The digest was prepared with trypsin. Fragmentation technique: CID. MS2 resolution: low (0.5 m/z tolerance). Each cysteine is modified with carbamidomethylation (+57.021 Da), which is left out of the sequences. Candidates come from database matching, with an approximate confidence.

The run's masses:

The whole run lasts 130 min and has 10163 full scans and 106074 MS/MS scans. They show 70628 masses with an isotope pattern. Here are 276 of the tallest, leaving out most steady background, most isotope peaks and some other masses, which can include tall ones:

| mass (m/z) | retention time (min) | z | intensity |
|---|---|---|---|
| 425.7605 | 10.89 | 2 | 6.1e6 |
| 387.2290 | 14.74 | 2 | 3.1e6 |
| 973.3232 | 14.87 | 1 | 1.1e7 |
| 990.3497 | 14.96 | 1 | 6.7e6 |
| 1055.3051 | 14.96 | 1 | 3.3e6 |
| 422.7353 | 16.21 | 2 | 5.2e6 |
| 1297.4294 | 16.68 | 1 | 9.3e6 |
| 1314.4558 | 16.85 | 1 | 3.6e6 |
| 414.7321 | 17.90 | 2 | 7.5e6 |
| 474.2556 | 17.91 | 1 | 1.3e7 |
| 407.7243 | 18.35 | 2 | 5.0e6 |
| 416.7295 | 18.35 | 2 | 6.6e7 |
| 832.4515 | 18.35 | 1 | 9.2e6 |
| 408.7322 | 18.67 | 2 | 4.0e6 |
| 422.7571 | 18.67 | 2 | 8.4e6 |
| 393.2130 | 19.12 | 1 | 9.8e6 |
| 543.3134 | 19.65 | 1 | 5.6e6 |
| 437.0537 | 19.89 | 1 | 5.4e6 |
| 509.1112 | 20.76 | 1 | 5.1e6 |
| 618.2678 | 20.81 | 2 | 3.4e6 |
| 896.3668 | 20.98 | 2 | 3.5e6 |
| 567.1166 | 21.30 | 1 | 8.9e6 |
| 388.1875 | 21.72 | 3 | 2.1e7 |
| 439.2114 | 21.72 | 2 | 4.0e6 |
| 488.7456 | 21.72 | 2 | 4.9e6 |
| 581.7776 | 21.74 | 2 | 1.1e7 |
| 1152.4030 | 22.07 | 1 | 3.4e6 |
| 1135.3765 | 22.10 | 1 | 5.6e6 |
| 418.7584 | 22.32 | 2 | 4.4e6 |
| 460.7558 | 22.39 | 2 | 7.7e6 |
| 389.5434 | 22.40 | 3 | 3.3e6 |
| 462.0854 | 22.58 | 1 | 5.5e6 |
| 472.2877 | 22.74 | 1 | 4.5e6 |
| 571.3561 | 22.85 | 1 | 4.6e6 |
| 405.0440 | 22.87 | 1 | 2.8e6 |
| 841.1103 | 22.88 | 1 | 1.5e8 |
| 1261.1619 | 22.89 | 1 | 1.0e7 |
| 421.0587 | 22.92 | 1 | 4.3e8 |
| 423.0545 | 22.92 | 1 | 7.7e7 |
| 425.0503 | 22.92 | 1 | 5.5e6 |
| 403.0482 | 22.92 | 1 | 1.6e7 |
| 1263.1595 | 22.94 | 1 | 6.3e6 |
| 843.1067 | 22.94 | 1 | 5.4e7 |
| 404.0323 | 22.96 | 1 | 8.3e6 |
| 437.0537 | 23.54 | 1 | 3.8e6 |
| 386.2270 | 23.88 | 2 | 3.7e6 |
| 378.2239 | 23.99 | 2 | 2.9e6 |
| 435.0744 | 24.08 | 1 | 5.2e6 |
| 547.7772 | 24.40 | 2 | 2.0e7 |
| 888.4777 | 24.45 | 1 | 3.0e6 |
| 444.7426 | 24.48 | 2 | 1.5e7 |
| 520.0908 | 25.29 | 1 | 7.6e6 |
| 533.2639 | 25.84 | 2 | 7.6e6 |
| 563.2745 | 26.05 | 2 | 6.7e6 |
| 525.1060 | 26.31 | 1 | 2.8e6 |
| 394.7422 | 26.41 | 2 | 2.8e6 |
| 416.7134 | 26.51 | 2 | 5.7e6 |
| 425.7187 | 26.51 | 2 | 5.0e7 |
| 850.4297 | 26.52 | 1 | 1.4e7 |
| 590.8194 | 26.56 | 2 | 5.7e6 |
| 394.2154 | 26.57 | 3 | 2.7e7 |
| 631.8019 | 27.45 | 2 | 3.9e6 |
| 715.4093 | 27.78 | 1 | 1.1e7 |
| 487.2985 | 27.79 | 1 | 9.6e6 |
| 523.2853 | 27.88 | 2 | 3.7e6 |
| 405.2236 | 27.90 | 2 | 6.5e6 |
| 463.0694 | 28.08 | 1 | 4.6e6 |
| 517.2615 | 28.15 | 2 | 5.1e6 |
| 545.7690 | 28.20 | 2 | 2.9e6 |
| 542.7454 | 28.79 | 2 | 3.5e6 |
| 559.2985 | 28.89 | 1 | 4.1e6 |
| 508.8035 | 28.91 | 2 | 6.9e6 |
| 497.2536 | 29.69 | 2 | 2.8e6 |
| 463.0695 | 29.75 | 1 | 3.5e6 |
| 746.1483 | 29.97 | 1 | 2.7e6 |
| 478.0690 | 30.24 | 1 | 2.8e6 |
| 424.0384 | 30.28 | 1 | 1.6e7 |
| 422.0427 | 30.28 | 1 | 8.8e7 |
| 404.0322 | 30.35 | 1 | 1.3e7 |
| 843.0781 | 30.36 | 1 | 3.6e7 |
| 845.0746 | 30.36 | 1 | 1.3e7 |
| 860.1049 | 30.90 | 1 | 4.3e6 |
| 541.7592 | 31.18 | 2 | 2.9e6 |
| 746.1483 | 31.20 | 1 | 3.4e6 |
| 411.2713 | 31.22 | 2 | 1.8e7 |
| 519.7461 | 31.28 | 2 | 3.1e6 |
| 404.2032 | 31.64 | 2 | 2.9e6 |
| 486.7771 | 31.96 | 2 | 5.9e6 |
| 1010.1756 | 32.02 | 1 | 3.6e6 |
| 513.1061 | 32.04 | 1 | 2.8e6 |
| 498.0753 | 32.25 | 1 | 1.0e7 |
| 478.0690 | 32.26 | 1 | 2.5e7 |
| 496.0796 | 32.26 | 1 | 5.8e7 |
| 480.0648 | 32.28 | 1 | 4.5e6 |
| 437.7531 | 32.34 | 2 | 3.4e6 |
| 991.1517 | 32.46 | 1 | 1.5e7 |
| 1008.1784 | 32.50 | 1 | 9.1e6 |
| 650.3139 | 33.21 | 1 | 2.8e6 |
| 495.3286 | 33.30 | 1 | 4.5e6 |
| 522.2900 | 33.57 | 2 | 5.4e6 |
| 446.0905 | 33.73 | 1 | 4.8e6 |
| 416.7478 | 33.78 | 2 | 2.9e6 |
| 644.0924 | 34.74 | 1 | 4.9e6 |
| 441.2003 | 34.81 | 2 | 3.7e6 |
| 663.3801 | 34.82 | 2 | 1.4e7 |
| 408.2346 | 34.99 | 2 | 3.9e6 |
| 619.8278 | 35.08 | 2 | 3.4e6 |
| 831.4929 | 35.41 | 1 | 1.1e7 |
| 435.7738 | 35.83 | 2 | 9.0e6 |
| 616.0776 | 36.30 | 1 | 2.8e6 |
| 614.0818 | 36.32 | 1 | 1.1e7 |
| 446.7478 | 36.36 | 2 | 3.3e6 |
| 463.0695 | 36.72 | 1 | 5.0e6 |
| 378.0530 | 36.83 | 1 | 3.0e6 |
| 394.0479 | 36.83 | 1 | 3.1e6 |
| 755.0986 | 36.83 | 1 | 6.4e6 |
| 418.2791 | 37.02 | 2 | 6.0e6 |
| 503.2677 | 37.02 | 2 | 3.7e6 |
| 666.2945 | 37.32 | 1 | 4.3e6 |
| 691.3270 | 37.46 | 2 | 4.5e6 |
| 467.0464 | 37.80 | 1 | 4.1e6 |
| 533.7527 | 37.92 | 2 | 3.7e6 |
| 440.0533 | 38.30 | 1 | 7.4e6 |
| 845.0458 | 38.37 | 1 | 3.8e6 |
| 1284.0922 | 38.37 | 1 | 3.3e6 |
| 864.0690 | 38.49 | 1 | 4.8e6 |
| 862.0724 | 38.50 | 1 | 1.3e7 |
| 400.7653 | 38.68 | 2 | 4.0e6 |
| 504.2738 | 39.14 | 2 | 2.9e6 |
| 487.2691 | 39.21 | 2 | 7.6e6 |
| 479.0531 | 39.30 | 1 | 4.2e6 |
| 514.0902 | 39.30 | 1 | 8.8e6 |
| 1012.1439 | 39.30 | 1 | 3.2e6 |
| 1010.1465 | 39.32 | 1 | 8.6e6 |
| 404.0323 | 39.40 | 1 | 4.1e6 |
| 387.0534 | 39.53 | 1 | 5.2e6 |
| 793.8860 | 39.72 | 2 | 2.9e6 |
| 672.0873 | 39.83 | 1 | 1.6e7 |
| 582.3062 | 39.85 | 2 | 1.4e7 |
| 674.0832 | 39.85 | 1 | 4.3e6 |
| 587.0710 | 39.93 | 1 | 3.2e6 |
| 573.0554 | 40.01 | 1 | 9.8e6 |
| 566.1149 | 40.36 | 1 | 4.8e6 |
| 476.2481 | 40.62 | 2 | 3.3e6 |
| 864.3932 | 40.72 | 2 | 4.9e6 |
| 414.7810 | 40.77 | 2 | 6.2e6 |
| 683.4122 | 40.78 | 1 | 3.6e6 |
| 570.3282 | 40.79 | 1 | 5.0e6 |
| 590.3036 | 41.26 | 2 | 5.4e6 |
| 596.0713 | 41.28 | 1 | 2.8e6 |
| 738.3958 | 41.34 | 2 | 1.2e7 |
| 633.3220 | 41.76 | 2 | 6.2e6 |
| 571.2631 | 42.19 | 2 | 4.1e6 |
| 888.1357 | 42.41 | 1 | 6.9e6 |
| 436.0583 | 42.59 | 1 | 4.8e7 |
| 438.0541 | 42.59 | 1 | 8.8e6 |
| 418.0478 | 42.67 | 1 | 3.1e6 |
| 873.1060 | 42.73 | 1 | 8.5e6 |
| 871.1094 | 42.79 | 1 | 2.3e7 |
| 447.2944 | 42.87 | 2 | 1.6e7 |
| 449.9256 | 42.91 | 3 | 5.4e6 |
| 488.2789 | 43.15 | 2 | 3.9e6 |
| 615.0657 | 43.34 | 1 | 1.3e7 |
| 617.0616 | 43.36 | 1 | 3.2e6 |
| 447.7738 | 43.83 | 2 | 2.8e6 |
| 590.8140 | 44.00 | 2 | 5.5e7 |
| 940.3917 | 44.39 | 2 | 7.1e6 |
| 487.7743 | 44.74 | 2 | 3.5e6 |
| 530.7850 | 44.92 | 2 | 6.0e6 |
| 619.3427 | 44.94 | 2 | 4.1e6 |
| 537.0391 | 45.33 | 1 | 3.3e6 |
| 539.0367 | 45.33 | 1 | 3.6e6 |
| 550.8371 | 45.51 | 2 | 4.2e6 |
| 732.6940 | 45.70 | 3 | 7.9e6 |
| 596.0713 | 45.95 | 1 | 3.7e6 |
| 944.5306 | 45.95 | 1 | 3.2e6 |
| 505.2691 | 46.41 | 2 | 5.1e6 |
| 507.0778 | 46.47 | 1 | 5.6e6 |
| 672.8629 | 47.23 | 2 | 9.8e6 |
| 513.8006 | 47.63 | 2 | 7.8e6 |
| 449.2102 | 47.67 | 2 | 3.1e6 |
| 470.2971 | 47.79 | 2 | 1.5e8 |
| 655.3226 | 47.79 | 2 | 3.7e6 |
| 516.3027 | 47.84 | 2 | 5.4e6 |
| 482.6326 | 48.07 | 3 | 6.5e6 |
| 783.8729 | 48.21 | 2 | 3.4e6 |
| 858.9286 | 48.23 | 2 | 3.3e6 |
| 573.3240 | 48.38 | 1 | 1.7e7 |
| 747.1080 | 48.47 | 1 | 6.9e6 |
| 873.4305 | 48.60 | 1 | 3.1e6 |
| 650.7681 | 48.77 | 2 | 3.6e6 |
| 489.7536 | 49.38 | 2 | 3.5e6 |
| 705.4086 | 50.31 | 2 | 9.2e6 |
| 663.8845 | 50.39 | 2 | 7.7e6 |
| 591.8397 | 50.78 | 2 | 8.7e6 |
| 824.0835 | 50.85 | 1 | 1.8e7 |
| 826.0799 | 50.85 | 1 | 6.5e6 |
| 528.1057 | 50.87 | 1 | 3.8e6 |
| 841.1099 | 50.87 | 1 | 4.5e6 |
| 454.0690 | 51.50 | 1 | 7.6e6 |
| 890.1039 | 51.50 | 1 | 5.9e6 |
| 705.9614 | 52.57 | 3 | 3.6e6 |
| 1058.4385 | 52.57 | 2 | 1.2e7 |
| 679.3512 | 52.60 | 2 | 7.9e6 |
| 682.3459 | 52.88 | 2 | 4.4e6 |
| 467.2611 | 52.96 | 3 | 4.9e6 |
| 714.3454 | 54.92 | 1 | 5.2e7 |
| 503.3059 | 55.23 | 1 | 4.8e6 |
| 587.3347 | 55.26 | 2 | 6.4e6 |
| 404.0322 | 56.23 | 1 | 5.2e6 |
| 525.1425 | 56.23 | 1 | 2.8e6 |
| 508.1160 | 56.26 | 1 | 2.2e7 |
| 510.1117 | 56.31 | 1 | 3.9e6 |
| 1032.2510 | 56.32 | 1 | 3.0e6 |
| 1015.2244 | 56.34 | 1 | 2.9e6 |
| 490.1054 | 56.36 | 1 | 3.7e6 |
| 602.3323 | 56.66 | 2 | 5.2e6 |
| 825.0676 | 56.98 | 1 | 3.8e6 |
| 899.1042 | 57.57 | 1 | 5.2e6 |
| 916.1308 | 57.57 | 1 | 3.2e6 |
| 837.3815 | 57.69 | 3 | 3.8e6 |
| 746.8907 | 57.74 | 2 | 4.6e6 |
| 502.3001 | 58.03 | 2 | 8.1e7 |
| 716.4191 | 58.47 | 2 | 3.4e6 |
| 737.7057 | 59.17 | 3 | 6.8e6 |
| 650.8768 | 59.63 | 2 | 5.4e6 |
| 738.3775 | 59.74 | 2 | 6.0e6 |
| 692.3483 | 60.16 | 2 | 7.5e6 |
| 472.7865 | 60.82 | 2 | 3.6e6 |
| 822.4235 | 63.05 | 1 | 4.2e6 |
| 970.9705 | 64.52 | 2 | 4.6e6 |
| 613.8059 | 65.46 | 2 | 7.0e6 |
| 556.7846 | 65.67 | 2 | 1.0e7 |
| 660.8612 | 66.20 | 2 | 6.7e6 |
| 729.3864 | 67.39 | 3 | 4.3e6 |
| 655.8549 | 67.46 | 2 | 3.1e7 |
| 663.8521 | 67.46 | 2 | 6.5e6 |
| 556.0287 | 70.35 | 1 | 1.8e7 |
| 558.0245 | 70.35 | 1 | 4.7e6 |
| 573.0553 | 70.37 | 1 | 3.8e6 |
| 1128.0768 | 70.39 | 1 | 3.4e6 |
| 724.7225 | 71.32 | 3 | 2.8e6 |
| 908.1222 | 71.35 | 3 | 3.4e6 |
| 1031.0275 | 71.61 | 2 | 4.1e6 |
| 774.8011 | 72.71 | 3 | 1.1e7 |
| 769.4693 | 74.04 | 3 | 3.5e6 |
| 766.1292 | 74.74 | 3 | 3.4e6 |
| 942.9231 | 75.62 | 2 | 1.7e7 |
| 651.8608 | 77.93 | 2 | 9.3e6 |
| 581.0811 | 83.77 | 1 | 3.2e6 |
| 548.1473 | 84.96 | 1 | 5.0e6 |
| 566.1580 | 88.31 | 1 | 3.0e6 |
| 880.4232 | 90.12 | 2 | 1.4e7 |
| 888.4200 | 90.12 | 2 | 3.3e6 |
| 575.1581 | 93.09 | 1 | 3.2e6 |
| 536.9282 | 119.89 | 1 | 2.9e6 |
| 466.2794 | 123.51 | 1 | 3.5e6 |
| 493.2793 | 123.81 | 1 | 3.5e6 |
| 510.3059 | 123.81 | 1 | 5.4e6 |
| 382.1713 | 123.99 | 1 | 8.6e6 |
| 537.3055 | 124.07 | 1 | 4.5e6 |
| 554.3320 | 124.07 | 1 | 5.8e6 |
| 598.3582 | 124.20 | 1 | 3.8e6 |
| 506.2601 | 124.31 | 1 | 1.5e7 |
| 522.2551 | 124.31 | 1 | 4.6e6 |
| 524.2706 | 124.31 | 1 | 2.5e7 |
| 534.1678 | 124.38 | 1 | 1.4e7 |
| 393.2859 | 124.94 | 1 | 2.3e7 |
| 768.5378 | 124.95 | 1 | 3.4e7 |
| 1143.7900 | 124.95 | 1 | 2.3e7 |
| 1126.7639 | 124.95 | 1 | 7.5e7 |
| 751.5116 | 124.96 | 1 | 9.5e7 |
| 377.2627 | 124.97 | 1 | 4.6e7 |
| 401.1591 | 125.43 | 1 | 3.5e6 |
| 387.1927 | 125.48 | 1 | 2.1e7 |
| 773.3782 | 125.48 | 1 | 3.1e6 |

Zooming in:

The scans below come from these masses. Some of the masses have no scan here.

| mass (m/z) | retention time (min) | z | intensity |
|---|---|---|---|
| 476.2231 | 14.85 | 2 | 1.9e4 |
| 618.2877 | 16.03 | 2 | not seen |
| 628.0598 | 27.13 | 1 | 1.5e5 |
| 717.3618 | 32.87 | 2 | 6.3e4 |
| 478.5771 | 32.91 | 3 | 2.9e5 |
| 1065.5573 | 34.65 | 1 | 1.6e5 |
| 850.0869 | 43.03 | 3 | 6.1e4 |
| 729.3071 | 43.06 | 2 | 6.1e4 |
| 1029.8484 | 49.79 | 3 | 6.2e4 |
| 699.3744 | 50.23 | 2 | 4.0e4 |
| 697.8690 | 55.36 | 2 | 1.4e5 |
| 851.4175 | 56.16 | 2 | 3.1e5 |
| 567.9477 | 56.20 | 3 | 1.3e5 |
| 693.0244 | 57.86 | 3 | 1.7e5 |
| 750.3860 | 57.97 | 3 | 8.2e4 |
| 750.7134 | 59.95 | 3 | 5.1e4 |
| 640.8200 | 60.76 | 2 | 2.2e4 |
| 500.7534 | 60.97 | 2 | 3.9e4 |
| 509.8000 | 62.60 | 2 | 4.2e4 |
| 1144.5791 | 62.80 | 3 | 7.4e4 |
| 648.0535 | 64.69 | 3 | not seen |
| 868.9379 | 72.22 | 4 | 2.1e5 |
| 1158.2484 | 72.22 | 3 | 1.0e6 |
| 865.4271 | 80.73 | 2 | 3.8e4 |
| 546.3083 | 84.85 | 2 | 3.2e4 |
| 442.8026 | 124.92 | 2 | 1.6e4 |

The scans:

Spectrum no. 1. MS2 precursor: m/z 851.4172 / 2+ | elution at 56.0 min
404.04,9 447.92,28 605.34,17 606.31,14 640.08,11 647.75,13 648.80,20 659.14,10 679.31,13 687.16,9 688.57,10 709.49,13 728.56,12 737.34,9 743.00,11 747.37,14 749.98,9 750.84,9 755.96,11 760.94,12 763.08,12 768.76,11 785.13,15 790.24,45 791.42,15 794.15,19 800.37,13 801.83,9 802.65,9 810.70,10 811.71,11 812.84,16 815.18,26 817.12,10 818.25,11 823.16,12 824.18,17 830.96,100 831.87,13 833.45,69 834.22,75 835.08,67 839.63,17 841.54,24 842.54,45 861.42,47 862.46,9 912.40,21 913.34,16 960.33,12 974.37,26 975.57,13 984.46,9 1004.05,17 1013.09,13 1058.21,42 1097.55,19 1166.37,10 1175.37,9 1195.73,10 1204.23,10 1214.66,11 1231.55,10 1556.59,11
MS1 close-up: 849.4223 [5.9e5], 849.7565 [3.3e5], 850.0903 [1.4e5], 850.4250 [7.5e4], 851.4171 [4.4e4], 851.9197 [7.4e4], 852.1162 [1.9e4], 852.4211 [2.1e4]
Peptide call: LDLEEQLANASQENK
How sure: 0.90
Ion assignments: y8 861.42, precursor-H2O^2 842.54, y7 790.24, y9 974.37, b7 841.54, b8 912.40, b10 1097.55, y5 605.34, y7 isotope 791.42, y9 isotope 975.57, b6 or y13-H2O^2 728.56, y11-NH3 1214.66, y11 1231.55, y13^2 737.34, y8 isotope 862.46

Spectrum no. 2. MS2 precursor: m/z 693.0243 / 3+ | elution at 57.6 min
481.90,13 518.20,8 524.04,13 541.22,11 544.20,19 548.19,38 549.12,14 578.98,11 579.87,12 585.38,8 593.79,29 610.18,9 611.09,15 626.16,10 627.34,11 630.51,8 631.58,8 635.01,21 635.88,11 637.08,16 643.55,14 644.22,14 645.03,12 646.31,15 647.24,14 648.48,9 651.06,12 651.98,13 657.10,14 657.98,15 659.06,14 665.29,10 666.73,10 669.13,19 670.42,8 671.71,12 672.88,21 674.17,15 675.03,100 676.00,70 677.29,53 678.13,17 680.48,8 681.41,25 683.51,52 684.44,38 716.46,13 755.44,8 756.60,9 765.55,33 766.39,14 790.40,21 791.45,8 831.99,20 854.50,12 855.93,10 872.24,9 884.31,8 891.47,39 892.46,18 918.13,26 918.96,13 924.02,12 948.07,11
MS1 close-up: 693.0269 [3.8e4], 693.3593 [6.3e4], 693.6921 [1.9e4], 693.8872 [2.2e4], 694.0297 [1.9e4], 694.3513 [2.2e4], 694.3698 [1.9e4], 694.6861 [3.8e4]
Peptide call: LEQFKPSEQVTLEPFER
How sure: 0.99
Ion assignments: y5 677.29, y7 891.47, y4 548.19, b13^2 765.55, b10^2 593.79, y15^2 918.13, y6 790.40, b9^2 544.20, y7 isotope 892.46, y5 isotope 678.13, b5 646.31, y4 isotope 549.12, y12^2 716.46, y6 isotope 791.45, b4 518.20

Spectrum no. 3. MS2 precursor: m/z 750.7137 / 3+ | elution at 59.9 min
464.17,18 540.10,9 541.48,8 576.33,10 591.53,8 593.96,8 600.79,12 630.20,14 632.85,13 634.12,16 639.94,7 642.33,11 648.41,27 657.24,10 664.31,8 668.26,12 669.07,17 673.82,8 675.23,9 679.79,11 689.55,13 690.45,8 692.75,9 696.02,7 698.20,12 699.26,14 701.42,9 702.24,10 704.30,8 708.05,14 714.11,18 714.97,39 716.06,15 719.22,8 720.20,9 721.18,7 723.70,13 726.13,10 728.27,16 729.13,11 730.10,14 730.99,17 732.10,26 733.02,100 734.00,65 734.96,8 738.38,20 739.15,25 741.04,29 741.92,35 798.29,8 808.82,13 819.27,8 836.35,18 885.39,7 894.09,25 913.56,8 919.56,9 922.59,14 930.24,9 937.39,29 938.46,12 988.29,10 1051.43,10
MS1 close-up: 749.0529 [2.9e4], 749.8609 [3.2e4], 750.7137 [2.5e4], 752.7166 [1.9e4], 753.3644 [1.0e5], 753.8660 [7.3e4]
Peptide call: IQTDKDN(+0.98)GIITITDSGIGMTR
How sure: 0.85
Other candidates: another sequence or form (0.15)
Ion assignments: y9 937.39, b17^2 894.09, y8 836.35, y4 464.17, y6 634.12, b18^2 922.59, b13^2 708.05, y13^2 689.55, y12^2 632.85, b15^2 808.82, y9 isotope 938.46, b11^2 600.79, y11^2 576.33, b12^2 657.24, b19^2 988.29, b6 701.42, y7-NH3 704.30, b7-H2O 798.29

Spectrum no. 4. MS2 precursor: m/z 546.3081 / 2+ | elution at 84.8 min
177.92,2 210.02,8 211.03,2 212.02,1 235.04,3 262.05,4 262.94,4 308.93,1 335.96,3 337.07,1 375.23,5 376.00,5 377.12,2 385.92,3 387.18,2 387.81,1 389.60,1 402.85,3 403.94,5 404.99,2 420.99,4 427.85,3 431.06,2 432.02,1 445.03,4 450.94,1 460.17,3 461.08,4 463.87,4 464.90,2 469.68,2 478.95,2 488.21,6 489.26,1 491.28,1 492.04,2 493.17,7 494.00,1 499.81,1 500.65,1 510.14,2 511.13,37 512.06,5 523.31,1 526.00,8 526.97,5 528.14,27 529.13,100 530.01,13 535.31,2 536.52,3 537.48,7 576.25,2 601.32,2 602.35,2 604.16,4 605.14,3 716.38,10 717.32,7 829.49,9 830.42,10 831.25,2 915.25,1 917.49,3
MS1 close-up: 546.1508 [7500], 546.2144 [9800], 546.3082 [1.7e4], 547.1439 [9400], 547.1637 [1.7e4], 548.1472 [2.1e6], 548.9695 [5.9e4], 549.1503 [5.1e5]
Peptide call: DFIDIILSR
How sure: 0.98
Ion assignments: y6 716.38, b7 830.42, y7 829.49, b6 717.32, y4 488.21, b3 376.00, y3 375.23, b2 262.94, y2 262.05, b5 604.16, b8 917.49, a2 235.04, y5 601.32, b7 isotope 831.25, b3 isotope 377.12, y4 isotope 489.26

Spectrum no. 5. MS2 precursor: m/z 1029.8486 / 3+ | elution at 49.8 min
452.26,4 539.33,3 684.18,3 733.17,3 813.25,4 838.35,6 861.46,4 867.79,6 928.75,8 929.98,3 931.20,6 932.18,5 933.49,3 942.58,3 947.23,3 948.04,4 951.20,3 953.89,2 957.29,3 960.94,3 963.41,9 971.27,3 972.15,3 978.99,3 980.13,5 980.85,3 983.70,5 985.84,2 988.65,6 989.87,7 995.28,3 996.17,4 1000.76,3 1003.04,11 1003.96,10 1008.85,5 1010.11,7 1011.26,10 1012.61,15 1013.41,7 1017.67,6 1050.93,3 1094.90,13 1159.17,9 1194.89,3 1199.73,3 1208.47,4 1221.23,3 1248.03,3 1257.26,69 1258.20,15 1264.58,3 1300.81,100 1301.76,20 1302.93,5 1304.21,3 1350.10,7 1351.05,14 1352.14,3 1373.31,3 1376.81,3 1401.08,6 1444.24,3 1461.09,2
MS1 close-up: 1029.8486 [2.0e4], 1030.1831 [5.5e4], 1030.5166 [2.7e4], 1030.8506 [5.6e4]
Peptide call: ISSTVSPVESSQTTAEVQKDPLGADVGEQK
How sure: 0.90
Ion assignments: y25^2 1300.81, y24^2 1257.26, y21^2 1094.90, y28^3 963.41, y22^2 1159.17, y28^2 1444.24, b25^2 1264.58

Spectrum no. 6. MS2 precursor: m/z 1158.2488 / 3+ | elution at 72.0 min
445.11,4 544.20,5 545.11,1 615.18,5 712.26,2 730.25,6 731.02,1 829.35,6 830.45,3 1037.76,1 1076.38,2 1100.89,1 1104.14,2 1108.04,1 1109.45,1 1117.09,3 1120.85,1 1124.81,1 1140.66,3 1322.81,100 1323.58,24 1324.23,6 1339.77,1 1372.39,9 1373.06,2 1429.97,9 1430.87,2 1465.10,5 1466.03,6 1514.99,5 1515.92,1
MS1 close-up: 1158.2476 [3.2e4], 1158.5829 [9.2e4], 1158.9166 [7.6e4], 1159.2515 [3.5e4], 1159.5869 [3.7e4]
Peptide call: (+42.01)-STDVVADVPAPEVAAAADPVVETTAEPAAGDAKPAK
How sure: 0.60
Other candidates: another sequence or form (0.40)
Ion assignments: y28^2 1322.81, y30^2 1429.97, y29^2 1372.39, b8 829.35, b7 730.25, y31^2 1465.10, y32^2 1514.99, b5 544.20, b6 615.18, b4 445.11, b8 isotope 830.45, b5 isotope 545.11

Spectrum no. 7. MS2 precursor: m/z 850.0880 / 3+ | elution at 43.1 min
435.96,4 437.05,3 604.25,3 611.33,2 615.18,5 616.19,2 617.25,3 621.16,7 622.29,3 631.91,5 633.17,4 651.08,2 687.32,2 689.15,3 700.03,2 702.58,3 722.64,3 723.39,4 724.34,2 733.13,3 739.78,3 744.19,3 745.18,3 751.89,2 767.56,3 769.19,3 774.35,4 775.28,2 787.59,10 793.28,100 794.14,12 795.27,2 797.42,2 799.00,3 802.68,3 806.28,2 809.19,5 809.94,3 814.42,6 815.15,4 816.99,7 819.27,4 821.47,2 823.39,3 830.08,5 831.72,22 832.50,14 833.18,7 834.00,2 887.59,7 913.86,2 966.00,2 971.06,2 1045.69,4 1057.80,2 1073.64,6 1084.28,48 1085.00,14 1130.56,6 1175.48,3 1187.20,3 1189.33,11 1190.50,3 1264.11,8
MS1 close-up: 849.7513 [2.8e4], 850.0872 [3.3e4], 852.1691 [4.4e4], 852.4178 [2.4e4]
Peptide call: VAPLPEDRPAEEGAGQGVNEQDLR as its M+1 isotope
How sure: 0.98
Ion assignments: y22^3 793.28, y20^2 1084.28, y22^2 1189.33, y6 774.35, b11 1175.48, y6 isotope 775.28, y18^2 971.06

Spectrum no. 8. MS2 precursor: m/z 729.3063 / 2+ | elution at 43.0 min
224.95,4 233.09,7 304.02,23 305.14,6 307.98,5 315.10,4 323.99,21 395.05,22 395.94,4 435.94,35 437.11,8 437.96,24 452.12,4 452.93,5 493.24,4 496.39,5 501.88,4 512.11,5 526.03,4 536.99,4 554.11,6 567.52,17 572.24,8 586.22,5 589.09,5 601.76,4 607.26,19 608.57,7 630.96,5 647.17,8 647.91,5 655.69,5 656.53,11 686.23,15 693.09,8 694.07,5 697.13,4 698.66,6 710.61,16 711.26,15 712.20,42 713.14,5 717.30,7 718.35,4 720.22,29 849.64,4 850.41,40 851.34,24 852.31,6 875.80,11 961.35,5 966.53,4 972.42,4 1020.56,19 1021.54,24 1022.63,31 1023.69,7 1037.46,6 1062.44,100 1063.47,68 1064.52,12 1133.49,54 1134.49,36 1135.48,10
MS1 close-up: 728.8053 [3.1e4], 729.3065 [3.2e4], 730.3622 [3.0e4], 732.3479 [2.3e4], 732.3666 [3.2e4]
Peptide call: YCAPDPEQDFSK as its M+1 isotope
How sure: 0.80
Other candidates: another sequence or form (0.20)
Ion assignments: y9 1062.44, y9 isotope 1063.47, y10 1133.49, y7 850.41, y10 isotope 1134.49, y7 isotope 851.34, b3 395.05, b2 323.99, b5 or y5-NH3 607.26, y10^2 567.52, b6-H2O 686.23, b5-H2O 589.09, b8 961.35, b3 isotope 395.94

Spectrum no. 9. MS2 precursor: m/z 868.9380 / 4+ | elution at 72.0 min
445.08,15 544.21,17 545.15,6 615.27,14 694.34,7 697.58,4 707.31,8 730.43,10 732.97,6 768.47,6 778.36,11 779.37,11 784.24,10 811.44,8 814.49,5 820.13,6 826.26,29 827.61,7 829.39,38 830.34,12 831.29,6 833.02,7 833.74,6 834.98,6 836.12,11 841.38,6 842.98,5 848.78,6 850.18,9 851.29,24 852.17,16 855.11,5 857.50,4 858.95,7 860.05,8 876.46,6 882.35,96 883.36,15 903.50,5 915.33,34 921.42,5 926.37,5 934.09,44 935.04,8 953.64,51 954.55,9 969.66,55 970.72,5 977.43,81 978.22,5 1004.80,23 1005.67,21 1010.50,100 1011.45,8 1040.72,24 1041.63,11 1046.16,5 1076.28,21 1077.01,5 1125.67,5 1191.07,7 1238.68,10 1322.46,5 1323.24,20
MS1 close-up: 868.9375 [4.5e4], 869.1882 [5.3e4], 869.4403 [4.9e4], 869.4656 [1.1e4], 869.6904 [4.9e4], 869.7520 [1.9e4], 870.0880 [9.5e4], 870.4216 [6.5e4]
Peptide call: (+42.01)-STDVVADVPAPEVAAAADPVVETTAEPAAGDAKPAK
How sure: 0.90
Ion assignments: y32^3 1010.50, y28^3 882.35, y31^3 977.43, y20^2 969.66, y30^3 953.64, y19^2 934.09, b8 829.39, y29^3 915.33, y26^3 826.26, y22^2 1040.72, y23^2 1076.28, b5 544.21, b4 445.08, b6 615.27, b8 isotope 830.34, y16^2 778.36, b7 730.43, y26^2 1238.68, b5 isotope 545.15, b9 926.37

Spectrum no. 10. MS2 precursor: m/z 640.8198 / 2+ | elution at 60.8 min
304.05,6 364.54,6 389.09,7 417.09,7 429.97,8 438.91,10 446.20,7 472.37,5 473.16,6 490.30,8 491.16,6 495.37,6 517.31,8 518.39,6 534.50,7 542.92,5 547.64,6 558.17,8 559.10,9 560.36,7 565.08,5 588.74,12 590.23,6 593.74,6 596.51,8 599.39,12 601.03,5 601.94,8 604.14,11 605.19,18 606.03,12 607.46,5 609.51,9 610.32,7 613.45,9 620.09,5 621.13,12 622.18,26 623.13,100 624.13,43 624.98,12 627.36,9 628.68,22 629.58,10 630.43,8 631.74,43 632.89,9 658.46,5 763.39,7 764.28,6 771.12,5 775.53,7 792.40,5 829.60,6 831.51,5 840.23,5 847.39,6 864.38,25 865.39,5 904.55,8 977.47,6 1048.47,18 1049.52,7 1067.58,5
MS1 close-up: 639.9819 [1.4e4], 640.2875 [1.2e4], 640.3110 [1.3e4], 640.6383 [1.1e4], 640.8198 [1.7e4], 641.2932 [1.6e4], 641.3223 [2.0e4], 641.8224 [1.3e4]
Peptide call: TMAITDMASALR
How sure: 0.99
Ion assignments: precursor-H2O^2 631.74, y8 864.38, y10 1048.47, y5 517.31, a5 490.30, y7 763.39, b4 417.09, y4 446.20, y10 isotope 1049.52, a4 389.09, y9 977.47, b3 304.05, y8-NH3 847.39, y8 isotope 865.39

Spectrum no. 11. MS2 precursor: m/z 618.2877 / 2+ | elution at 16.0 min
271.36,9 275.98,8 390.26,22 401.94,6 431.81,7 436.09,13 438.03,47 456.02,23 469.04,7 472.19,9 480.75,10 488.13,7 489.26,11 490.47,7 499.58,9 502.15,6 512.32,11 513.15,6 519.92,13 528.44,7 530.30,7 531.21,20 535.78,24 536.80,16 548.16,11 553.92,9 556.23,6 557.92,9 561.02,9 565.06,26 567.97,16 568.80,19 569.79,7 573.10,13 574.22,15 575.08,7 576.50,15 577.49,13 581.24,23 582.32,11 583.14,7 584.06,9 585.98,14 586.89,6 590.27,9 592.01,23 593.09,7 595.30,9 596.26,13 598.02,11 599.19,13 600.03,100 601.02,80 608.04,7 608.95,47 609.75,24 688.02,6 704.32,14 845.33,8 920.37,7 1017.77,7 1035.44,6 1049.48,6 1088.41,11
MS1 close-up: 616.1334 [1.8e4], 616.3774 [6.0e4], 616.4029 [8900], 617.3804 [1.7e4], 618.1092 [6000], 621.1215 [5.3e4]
Peptide call: GQESEQSVTNR as its M+1 isotope
How sure: 0.99
Ion assignments: precursor-H2O^2 608.95, y3 390.26, b5 531.21, y5 576.50, y6 704.32, y4 489.26, y4-NH3 472.19, b8 845.33, y8 920.37, y9 1049.48

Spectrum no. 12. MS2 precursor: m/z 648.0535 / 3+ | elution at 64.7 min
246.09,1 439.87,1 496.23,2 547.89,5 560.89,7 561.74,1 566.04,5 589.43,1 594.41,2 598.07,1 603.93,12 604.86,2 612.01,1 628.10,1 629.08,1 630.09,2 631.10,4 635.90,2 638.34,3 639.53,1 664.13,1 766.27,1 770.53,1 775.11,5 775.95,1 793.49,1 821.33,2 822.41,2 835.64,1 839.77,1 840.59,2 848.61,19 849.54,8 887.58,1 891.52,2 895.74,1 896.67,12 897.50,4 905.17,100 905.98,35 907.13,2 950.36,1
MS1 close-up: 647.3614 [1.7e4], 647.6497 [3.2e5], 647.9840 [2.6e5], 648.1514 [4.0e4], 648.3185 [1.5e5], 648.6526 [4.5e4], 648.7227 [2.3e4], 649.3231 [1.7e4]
Peptide call: VTIAHGGVIPNINSVLLPK
How sure: 0.35
Other candidates: VTIAHGGVLPNINSVLLPK (0.35); another sequence or form (0.30)
Ion assignments (top candidate): b9 848.61, y11^2 603.93, b9 isotope 849.54, y10^2 547.89, y6-H2O 638.34, y6-H2O isotope 639.53

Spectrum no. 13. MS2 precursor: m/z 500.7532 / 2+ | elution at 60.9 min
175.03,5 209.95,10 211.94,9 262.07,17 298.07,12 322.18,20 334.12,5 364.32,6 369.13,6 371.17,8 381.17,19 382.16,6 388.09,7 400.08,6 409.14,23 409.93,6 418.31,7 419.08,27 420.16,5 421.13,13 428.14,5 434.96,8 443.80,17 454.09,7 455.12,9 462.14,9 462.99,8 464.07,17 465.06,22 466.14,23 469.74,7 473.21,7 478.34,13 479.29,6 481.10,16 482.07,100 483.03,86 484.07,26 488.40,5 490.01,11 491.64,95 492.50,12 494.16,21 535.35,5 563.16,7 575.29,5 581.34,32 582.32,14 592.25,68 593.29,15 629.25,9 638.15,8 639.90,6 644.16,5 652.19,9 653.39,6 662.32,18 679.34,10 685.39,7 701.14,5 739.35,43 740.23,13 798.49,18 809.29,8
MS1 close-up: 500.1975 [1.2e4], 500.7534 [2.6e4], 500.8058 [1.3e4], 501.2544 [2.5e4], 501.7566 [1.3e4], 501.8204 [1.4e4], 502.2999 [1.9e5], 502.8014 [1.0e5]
Peptide call: GGFFGNVFR
How sure: 0.99
Ion assignments: precursor-H2O^2 491.64, y5 592.25, y6 739.35, b4 409.14, b5 466.14, y2 322.18, a4 381.17, b7-NH3 662.32, y7^2 443.80, b3 262.07, y5 isotope 593.29, y3 421.13, y6 isotope 740.23, b7 679.34, b8-NH3 809.29, b6-NH3 563.16, y4 535.35, y1 175.03, y5-NH3 575.29

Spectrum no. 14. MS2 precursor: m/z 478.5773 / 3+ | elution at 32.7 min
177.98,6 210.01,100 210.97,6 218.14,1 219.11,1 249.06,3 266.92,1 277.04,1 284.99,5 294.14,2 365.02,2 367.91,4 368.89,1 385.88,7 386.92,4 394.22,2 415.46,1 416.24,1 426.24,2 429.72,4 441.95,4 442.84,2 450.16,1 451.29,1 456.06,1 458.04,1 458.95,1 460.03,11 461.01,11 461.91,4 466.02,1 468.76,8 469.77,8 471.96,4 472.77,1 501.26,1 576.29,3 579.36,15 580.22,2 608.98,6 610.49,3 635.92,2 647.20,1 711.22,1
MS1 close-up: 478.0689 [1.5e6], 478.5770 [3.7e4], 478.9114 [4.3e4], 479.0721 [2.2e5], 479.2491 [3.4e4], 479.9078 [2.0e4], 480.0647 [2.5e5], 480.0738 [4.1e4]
Peptide call: YIRPQEAGWDAK
How sure: 0.99
Ion assignments: y10^2 579.36, b10^2 608.98, b7^2 429.72, y5 576.29, b6^2 394.22

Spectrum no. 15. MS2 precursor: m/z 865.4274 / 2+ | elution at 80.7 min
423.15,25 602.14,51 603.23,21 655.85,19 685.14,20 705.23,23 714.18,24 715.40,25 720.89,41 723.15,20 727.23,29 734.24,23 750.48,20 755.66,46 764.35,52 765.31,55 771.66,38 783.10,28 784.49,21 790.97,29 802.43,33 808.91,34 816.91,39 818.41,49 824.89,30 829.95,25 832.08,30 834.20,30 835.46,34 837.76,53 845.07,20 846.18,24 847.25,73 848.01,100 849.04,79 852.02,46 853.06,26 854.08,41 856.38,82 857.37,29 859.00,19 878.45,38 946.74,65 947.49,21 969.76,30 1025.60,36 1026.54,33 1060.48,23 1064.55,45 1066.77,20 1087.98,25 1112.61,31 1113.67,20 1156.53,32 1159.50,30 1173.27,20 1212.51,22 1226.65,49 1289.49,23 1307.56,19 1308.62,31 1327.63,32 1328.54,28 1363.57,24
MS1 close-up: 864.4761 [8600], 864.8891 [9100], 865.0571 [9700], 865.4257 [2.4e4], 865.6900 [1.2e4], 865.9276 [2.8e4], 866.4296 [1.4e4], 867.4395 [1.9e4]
Peptide call: AMSITNSFINDIFEK
How sure: 0.99
Ion assignments: precursor-H2O^2 856.38, y6 765.31, y13^2 764.35, y10 1226.65, y12^2 720.89, y7 878.45, y8 1025.60, y11 1327.63, y9 1112.61, y11 isotope 1328.54, y3 423.15, y14^2 829.95, b7 705.23, b12-H2O 1289.49, y9 isotope 1113.67, b12 1307.56

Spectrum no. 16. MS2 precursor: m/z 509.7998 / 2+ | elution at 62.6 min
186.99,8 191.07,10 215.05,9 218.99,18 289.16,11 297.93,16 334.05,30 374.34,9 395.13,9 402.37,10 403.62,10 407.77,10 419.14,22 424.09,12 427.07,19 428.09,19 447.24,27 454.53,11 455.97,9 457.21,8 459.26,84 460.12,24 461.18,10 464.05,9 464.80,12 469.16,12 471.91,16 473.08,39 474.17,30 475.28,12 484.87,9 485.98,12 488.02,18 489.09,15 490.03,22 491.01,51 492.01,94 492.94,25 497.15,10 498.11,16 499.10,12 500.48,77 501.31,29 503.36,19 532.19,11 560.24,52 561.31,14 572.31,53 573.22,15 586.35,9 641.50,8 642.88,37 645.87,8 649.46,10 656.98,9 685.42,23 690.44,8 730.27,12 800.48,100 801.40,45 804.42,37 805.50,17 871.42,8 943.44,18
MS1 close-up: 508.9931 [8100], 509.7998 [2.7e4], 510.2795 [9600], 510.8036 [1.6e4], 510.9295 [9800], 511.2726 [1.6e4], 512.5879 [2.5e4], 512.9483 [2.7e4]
Peptide call: FADLLGLAAK
How sure: 0.99
Ion assignments: y8 800.48, y5 459.26, precursor-H2O^2 500.48, y6 572.31, b5 560.24, b3 334.05, b4 447.24, y5 isotope 460.12, y7 685.42, a4 419.14, b2 218.99, y6 isotope 573.22, b5 isotope 561.31, y3 289.16, y4 402.37, a2 191.07, y9 871.42

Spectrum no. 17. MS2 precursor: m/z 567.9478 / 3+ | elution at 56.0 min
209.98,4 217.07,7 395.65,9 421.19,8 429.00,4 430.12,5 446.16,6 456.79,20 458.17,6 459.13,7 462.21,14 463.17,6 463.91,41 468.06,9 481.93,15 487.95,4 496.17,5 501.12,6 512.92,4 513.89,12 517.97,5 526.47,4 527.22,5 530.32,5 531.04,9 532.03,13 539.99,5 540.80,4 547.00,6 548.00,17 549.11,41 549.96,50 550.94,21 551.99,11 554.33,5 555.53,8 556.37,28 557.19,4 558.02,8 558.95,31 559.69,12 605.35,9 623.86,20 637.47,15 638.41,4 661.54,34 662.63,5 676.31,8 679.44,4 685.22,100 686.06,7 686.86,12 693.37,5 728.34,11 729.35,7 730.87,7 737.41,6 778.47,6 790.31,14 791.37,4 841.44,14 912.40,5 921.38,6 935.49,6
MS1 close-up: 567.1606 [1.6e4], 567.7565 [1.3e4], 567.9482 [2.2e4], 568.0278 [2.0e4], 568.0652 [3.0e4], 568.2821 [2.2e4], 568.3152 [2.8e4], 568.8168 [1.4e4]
Same neutral mass as scan 1, in a different charge state and at about the same time. Recurring here: scan 1's b7, b8, y5, y7 and y13^2.
Peptide call: LDLEEQLANASQENK
How sure: 0.90
Ion assignments: b10^2 549.11, b8^2 456.79, y7 790.31, b7 841.44, b9^2 513.89, b6 728.34, y5 605.35, y7^2 395.65, y6 676.31, b6 isotope 729.35, b14^2 778.47, y13^2 737.41, b8 912.40, y7 isotope 791.37, y9^2 487.95

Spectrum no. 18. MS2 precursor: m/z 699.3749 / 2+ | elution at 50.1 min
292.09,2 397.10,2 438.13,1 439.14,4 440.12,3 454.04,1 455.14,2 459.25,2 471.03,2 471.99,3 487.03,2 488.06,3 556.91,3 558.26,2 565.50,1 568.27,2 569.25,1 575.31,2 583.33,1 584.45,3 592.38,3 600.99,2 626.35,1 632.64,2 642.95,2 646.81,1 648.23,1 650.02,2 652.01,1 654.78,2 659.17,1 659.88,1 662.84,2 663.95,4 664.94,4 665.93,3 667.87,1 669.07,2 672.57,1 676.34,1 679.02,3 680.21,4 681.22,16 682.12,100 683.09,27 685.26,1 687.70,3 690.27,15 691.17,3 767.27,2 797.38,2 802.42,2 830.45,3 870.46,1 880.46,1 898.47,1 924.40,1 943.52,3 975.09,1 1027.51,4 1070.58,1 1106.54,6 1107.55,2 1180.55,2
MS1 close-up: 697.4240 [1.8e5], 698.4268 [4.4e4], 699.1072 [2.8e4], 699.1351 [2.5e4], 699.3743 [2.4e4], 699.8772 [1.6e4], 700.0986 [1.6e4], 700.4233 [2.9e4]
Peptide call: YQYLSNAVLQAK
How sure: 0.90
Ion assignments: precursor-H2O^2 690.27, y10 1106.54, y8 830.45, y9 943.52, b10 1180.55, b3 455.14, b2 292.09, y10 isotope 1107.55

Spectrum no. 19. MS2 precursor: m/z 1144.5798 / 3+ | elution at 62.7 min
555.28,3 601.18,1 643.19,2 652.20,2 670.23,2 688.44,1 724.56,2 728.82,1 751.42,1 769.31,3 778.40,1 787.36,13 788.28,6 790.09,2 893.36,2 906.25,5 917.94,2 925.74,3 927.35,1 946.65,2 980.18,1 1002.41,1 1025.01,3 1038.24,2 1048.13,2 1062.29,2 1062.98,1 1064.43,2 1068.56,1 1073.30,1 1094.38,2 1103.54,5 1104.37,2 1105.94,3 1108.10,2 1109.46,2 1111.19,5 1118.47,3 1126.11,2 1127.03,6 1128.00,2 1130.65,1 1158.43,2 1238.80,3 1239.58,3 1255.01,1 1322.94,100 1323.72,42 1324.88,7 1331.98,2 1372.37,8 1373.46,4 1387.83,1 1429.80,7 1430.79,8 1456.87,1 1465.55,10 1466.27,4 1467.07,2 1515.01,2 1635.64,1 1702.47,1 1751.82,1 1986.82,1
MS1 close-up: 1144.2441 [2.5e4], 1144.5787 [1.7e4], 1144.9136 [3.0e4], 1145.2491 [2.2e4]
Peptide call: STDVVADVPAPEVAAAADPVVETTAEPAAGDAKPAK as its M+1 isotope
How sure: 0.90
Ion assignments: y28^2 1322.94, b8 787.36, y31^2 1465.55, y29^2 1372.37, y30^2 1429.80, b8 isotope 788.28, b23^2 1103.54, y26^2 1238.80, b8-H2O 769.31, b6-H2O 555.28, b7-H2O 670.23

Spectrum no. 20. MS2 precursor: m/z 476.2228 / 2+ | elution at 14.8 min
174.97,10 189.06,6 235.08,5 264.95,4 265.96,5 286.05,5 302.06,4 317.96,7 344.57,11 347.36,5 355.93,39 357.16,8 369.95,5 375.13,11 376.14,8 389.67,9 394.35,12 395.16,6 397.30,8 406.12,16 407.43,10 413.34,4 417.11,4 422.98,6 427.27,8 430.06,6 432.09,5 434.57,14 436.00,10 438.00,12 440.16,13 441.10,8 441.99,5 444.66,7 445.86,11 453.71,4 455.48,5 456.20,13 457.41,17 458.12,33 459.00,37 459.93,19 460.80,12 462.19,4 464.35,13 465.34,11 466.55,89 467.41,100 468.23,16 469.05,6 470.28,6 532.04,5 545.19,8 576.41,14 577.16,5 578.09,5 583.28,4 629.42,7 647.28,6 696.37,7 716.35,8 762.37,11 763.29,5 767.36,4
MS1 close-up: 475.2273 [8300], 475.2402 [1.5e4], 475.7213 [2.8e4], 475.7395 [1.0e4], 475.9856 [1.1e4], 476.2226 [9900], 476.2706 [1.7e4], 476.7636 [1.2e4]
Peptide call: STDAVAACR as its M+1 isotope
How sure: 0.99
Ion assignments: precursor-H2O^2 466.55, y3 406.12, y5 576.41, b5-H2O 456.20, b4 375.13, y7 762.37, y1 174.97, b6 545.19, b2 189.06, y6 647.28, y7 isotope 763.29, b3-H2O 286.05

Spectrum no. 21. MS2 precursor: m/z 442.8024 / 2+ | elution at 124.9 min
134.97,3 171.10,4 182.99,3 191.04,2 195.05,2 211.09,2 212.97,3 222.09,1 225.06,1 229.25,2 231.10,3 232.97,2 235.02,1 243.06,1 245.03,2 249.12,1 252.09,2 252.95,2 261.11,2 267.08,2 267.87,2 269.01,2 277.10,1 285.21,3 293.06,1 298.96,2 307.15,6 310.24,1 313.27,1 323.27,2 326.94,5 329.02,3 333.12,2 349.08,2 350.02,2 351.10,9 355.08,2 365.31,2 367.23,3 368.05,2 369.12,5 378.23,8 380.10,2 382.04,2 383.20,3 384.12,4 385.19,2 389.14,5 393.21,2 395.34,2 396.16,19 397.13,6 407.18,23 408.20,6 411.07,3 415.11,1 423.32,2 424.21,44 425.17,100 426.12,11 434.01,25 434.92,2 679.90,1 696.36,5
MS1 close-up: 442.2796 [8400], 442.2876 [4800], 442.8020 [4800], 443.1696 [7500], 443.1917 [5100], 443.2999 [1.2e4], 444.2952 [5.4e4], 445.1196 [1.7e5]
Peptide call: unknown

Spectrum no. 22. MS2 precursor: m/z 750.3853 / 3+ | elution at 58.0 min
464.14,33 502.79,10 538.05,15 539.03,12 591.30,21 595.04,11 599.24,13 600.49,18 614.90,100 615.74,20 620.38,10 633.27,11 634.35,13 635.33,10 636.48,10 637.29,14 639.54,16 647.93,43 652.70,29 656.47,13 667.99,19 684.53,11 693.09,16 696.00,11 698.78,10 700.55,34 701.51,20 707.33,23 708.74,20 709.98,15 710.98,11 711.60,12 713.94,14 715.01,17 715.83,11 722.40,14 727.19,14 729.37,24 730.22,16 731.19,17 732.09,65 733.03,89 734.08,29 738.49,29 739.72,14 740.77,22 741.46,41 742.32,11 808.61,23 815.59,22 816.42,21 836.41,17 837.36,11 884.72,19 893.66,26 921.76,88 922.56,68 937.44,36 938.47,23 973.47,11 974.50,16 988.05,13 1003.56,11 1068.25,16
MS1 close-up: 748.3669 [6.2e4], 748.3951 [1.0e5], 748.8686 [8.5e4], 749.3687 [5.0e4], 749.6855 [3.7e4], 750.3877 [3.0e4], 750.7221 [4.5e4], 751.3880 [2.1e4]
Against scan 3, this peptide measures about 0.99 Da lighter. Recurring here: that scan's b11^2, b15^2, b17^2, y4, y6, y8 and y9.
Peptide call: IQTDKDNGIITITDSGIGMTR
How sure: 0.99
Ion assignments: b18^2 921.76, b12-H2O^2 647.93, y9 937.44, y4 464.14, b17^2 893.66, b15^2 808.61, y9 isotope 938.47, b7 815.59, b11^2 600.49, y8 836.41, y6 634.35, y8 isotope 837.36

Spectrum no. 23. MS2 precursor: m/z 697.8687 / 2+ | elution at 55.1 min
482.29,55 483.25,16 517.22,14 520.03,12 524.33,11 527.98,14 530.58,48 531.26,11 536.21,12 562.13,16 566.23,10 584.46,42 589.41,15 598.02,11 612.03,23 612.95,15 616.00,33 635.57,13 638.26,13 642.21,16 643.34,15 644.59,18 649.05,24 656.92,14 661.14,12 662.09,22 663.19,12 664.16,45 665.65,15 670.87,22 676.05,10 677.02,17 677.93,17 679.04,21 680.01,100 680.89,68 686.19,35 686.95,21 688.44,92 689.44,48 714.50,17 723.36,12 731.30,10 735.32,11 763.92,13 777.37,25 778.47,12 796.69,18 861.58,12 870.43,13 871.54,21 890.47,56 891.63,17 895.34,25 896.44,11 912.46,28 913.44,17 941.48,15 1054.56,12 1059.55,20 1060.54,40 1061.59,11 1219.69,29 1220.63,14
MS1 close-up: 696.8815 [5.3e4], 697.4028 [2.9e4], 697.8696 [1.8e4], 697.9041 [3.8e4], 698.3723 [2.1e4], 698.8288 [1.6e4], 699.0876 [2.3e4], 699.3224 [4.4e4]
Peptide call: YAGNVIIFSPDAK
How sure: 0.90
Ion assignments: precursor-H2O^2 688.44, y8 890.47, y6 664.16, y7 777.37, y8 isotope 891.63, y5 517.22, y7 isotope 778.47, b7 731.30

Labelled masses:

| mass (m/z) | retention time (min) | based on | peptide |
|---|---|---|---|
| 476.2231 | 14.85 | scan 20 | STDAVAACR as its M+1 isotope |
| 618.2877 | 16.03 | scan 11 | GQESEQSVTNR as its M+1 isotope |
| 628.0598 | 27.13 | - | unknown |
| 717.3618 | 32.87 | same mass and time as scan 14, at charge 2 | YIRPQEAGWDAK |
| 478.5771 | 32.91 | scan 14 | YIRPQEAGWDAK |
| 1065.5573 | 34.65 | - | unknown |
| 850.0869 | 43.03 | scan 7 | VAPLPEDRPAEEGAGQGVNEQDLR as its M+1 isotope |
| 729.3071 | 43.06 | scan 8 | YCAPDPEQDFSK as its M+1 isotope (uncertain) |
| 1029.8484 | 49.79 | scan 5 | ISSTVSPVESSQTTAEVQKDPLGADVGEQK |
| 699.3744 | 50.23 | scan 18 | YQYLSNAVLQAK |
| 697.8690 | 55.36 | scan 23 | YAGNVIIFSPDAK |
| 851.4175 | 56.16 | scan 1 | LDLEEQLANASQENK |
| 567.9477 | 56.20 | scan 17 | LDLEEQLANASQENK |
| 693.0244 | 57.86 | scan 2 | LEQFKPSEQVTLEPFER |
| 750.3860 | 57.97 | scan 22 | IQTDKDNGIITITDSGIGMTR |
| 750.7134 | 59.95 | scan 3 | IQTDKDN(+0.98)GIITITDSGIGMTR |
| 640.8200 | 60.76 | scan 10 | TMAITDMASALR |
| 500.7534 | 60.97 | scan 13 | GGFFGNVFR |
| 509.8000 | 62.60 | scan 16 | FADLLGLAAK |
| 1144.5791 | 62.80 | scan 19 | STDVVADVPAPEVAAAADPVVETTAEPAAGDAKPAK as its M+1 isotope |
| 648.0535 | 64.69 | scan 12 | VTIAHGGVIPNINSVLLPK (only a guess) |
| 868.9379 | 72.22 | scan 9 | (+42.01)-STDVVADVPAPEVAAAADPVVETTAEPAAGDAKPAK |
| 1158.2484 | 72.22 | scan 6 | (+42.01)-STDVVADVPAPEVAAAADPVVETTAEPAAGDAKPAK (uncertain) |
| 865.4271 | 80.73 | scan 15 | AMSITNSFINDIFEK |
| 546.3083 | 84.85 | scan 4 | DFIDIILSR |
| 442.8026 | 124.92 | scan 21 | unknown |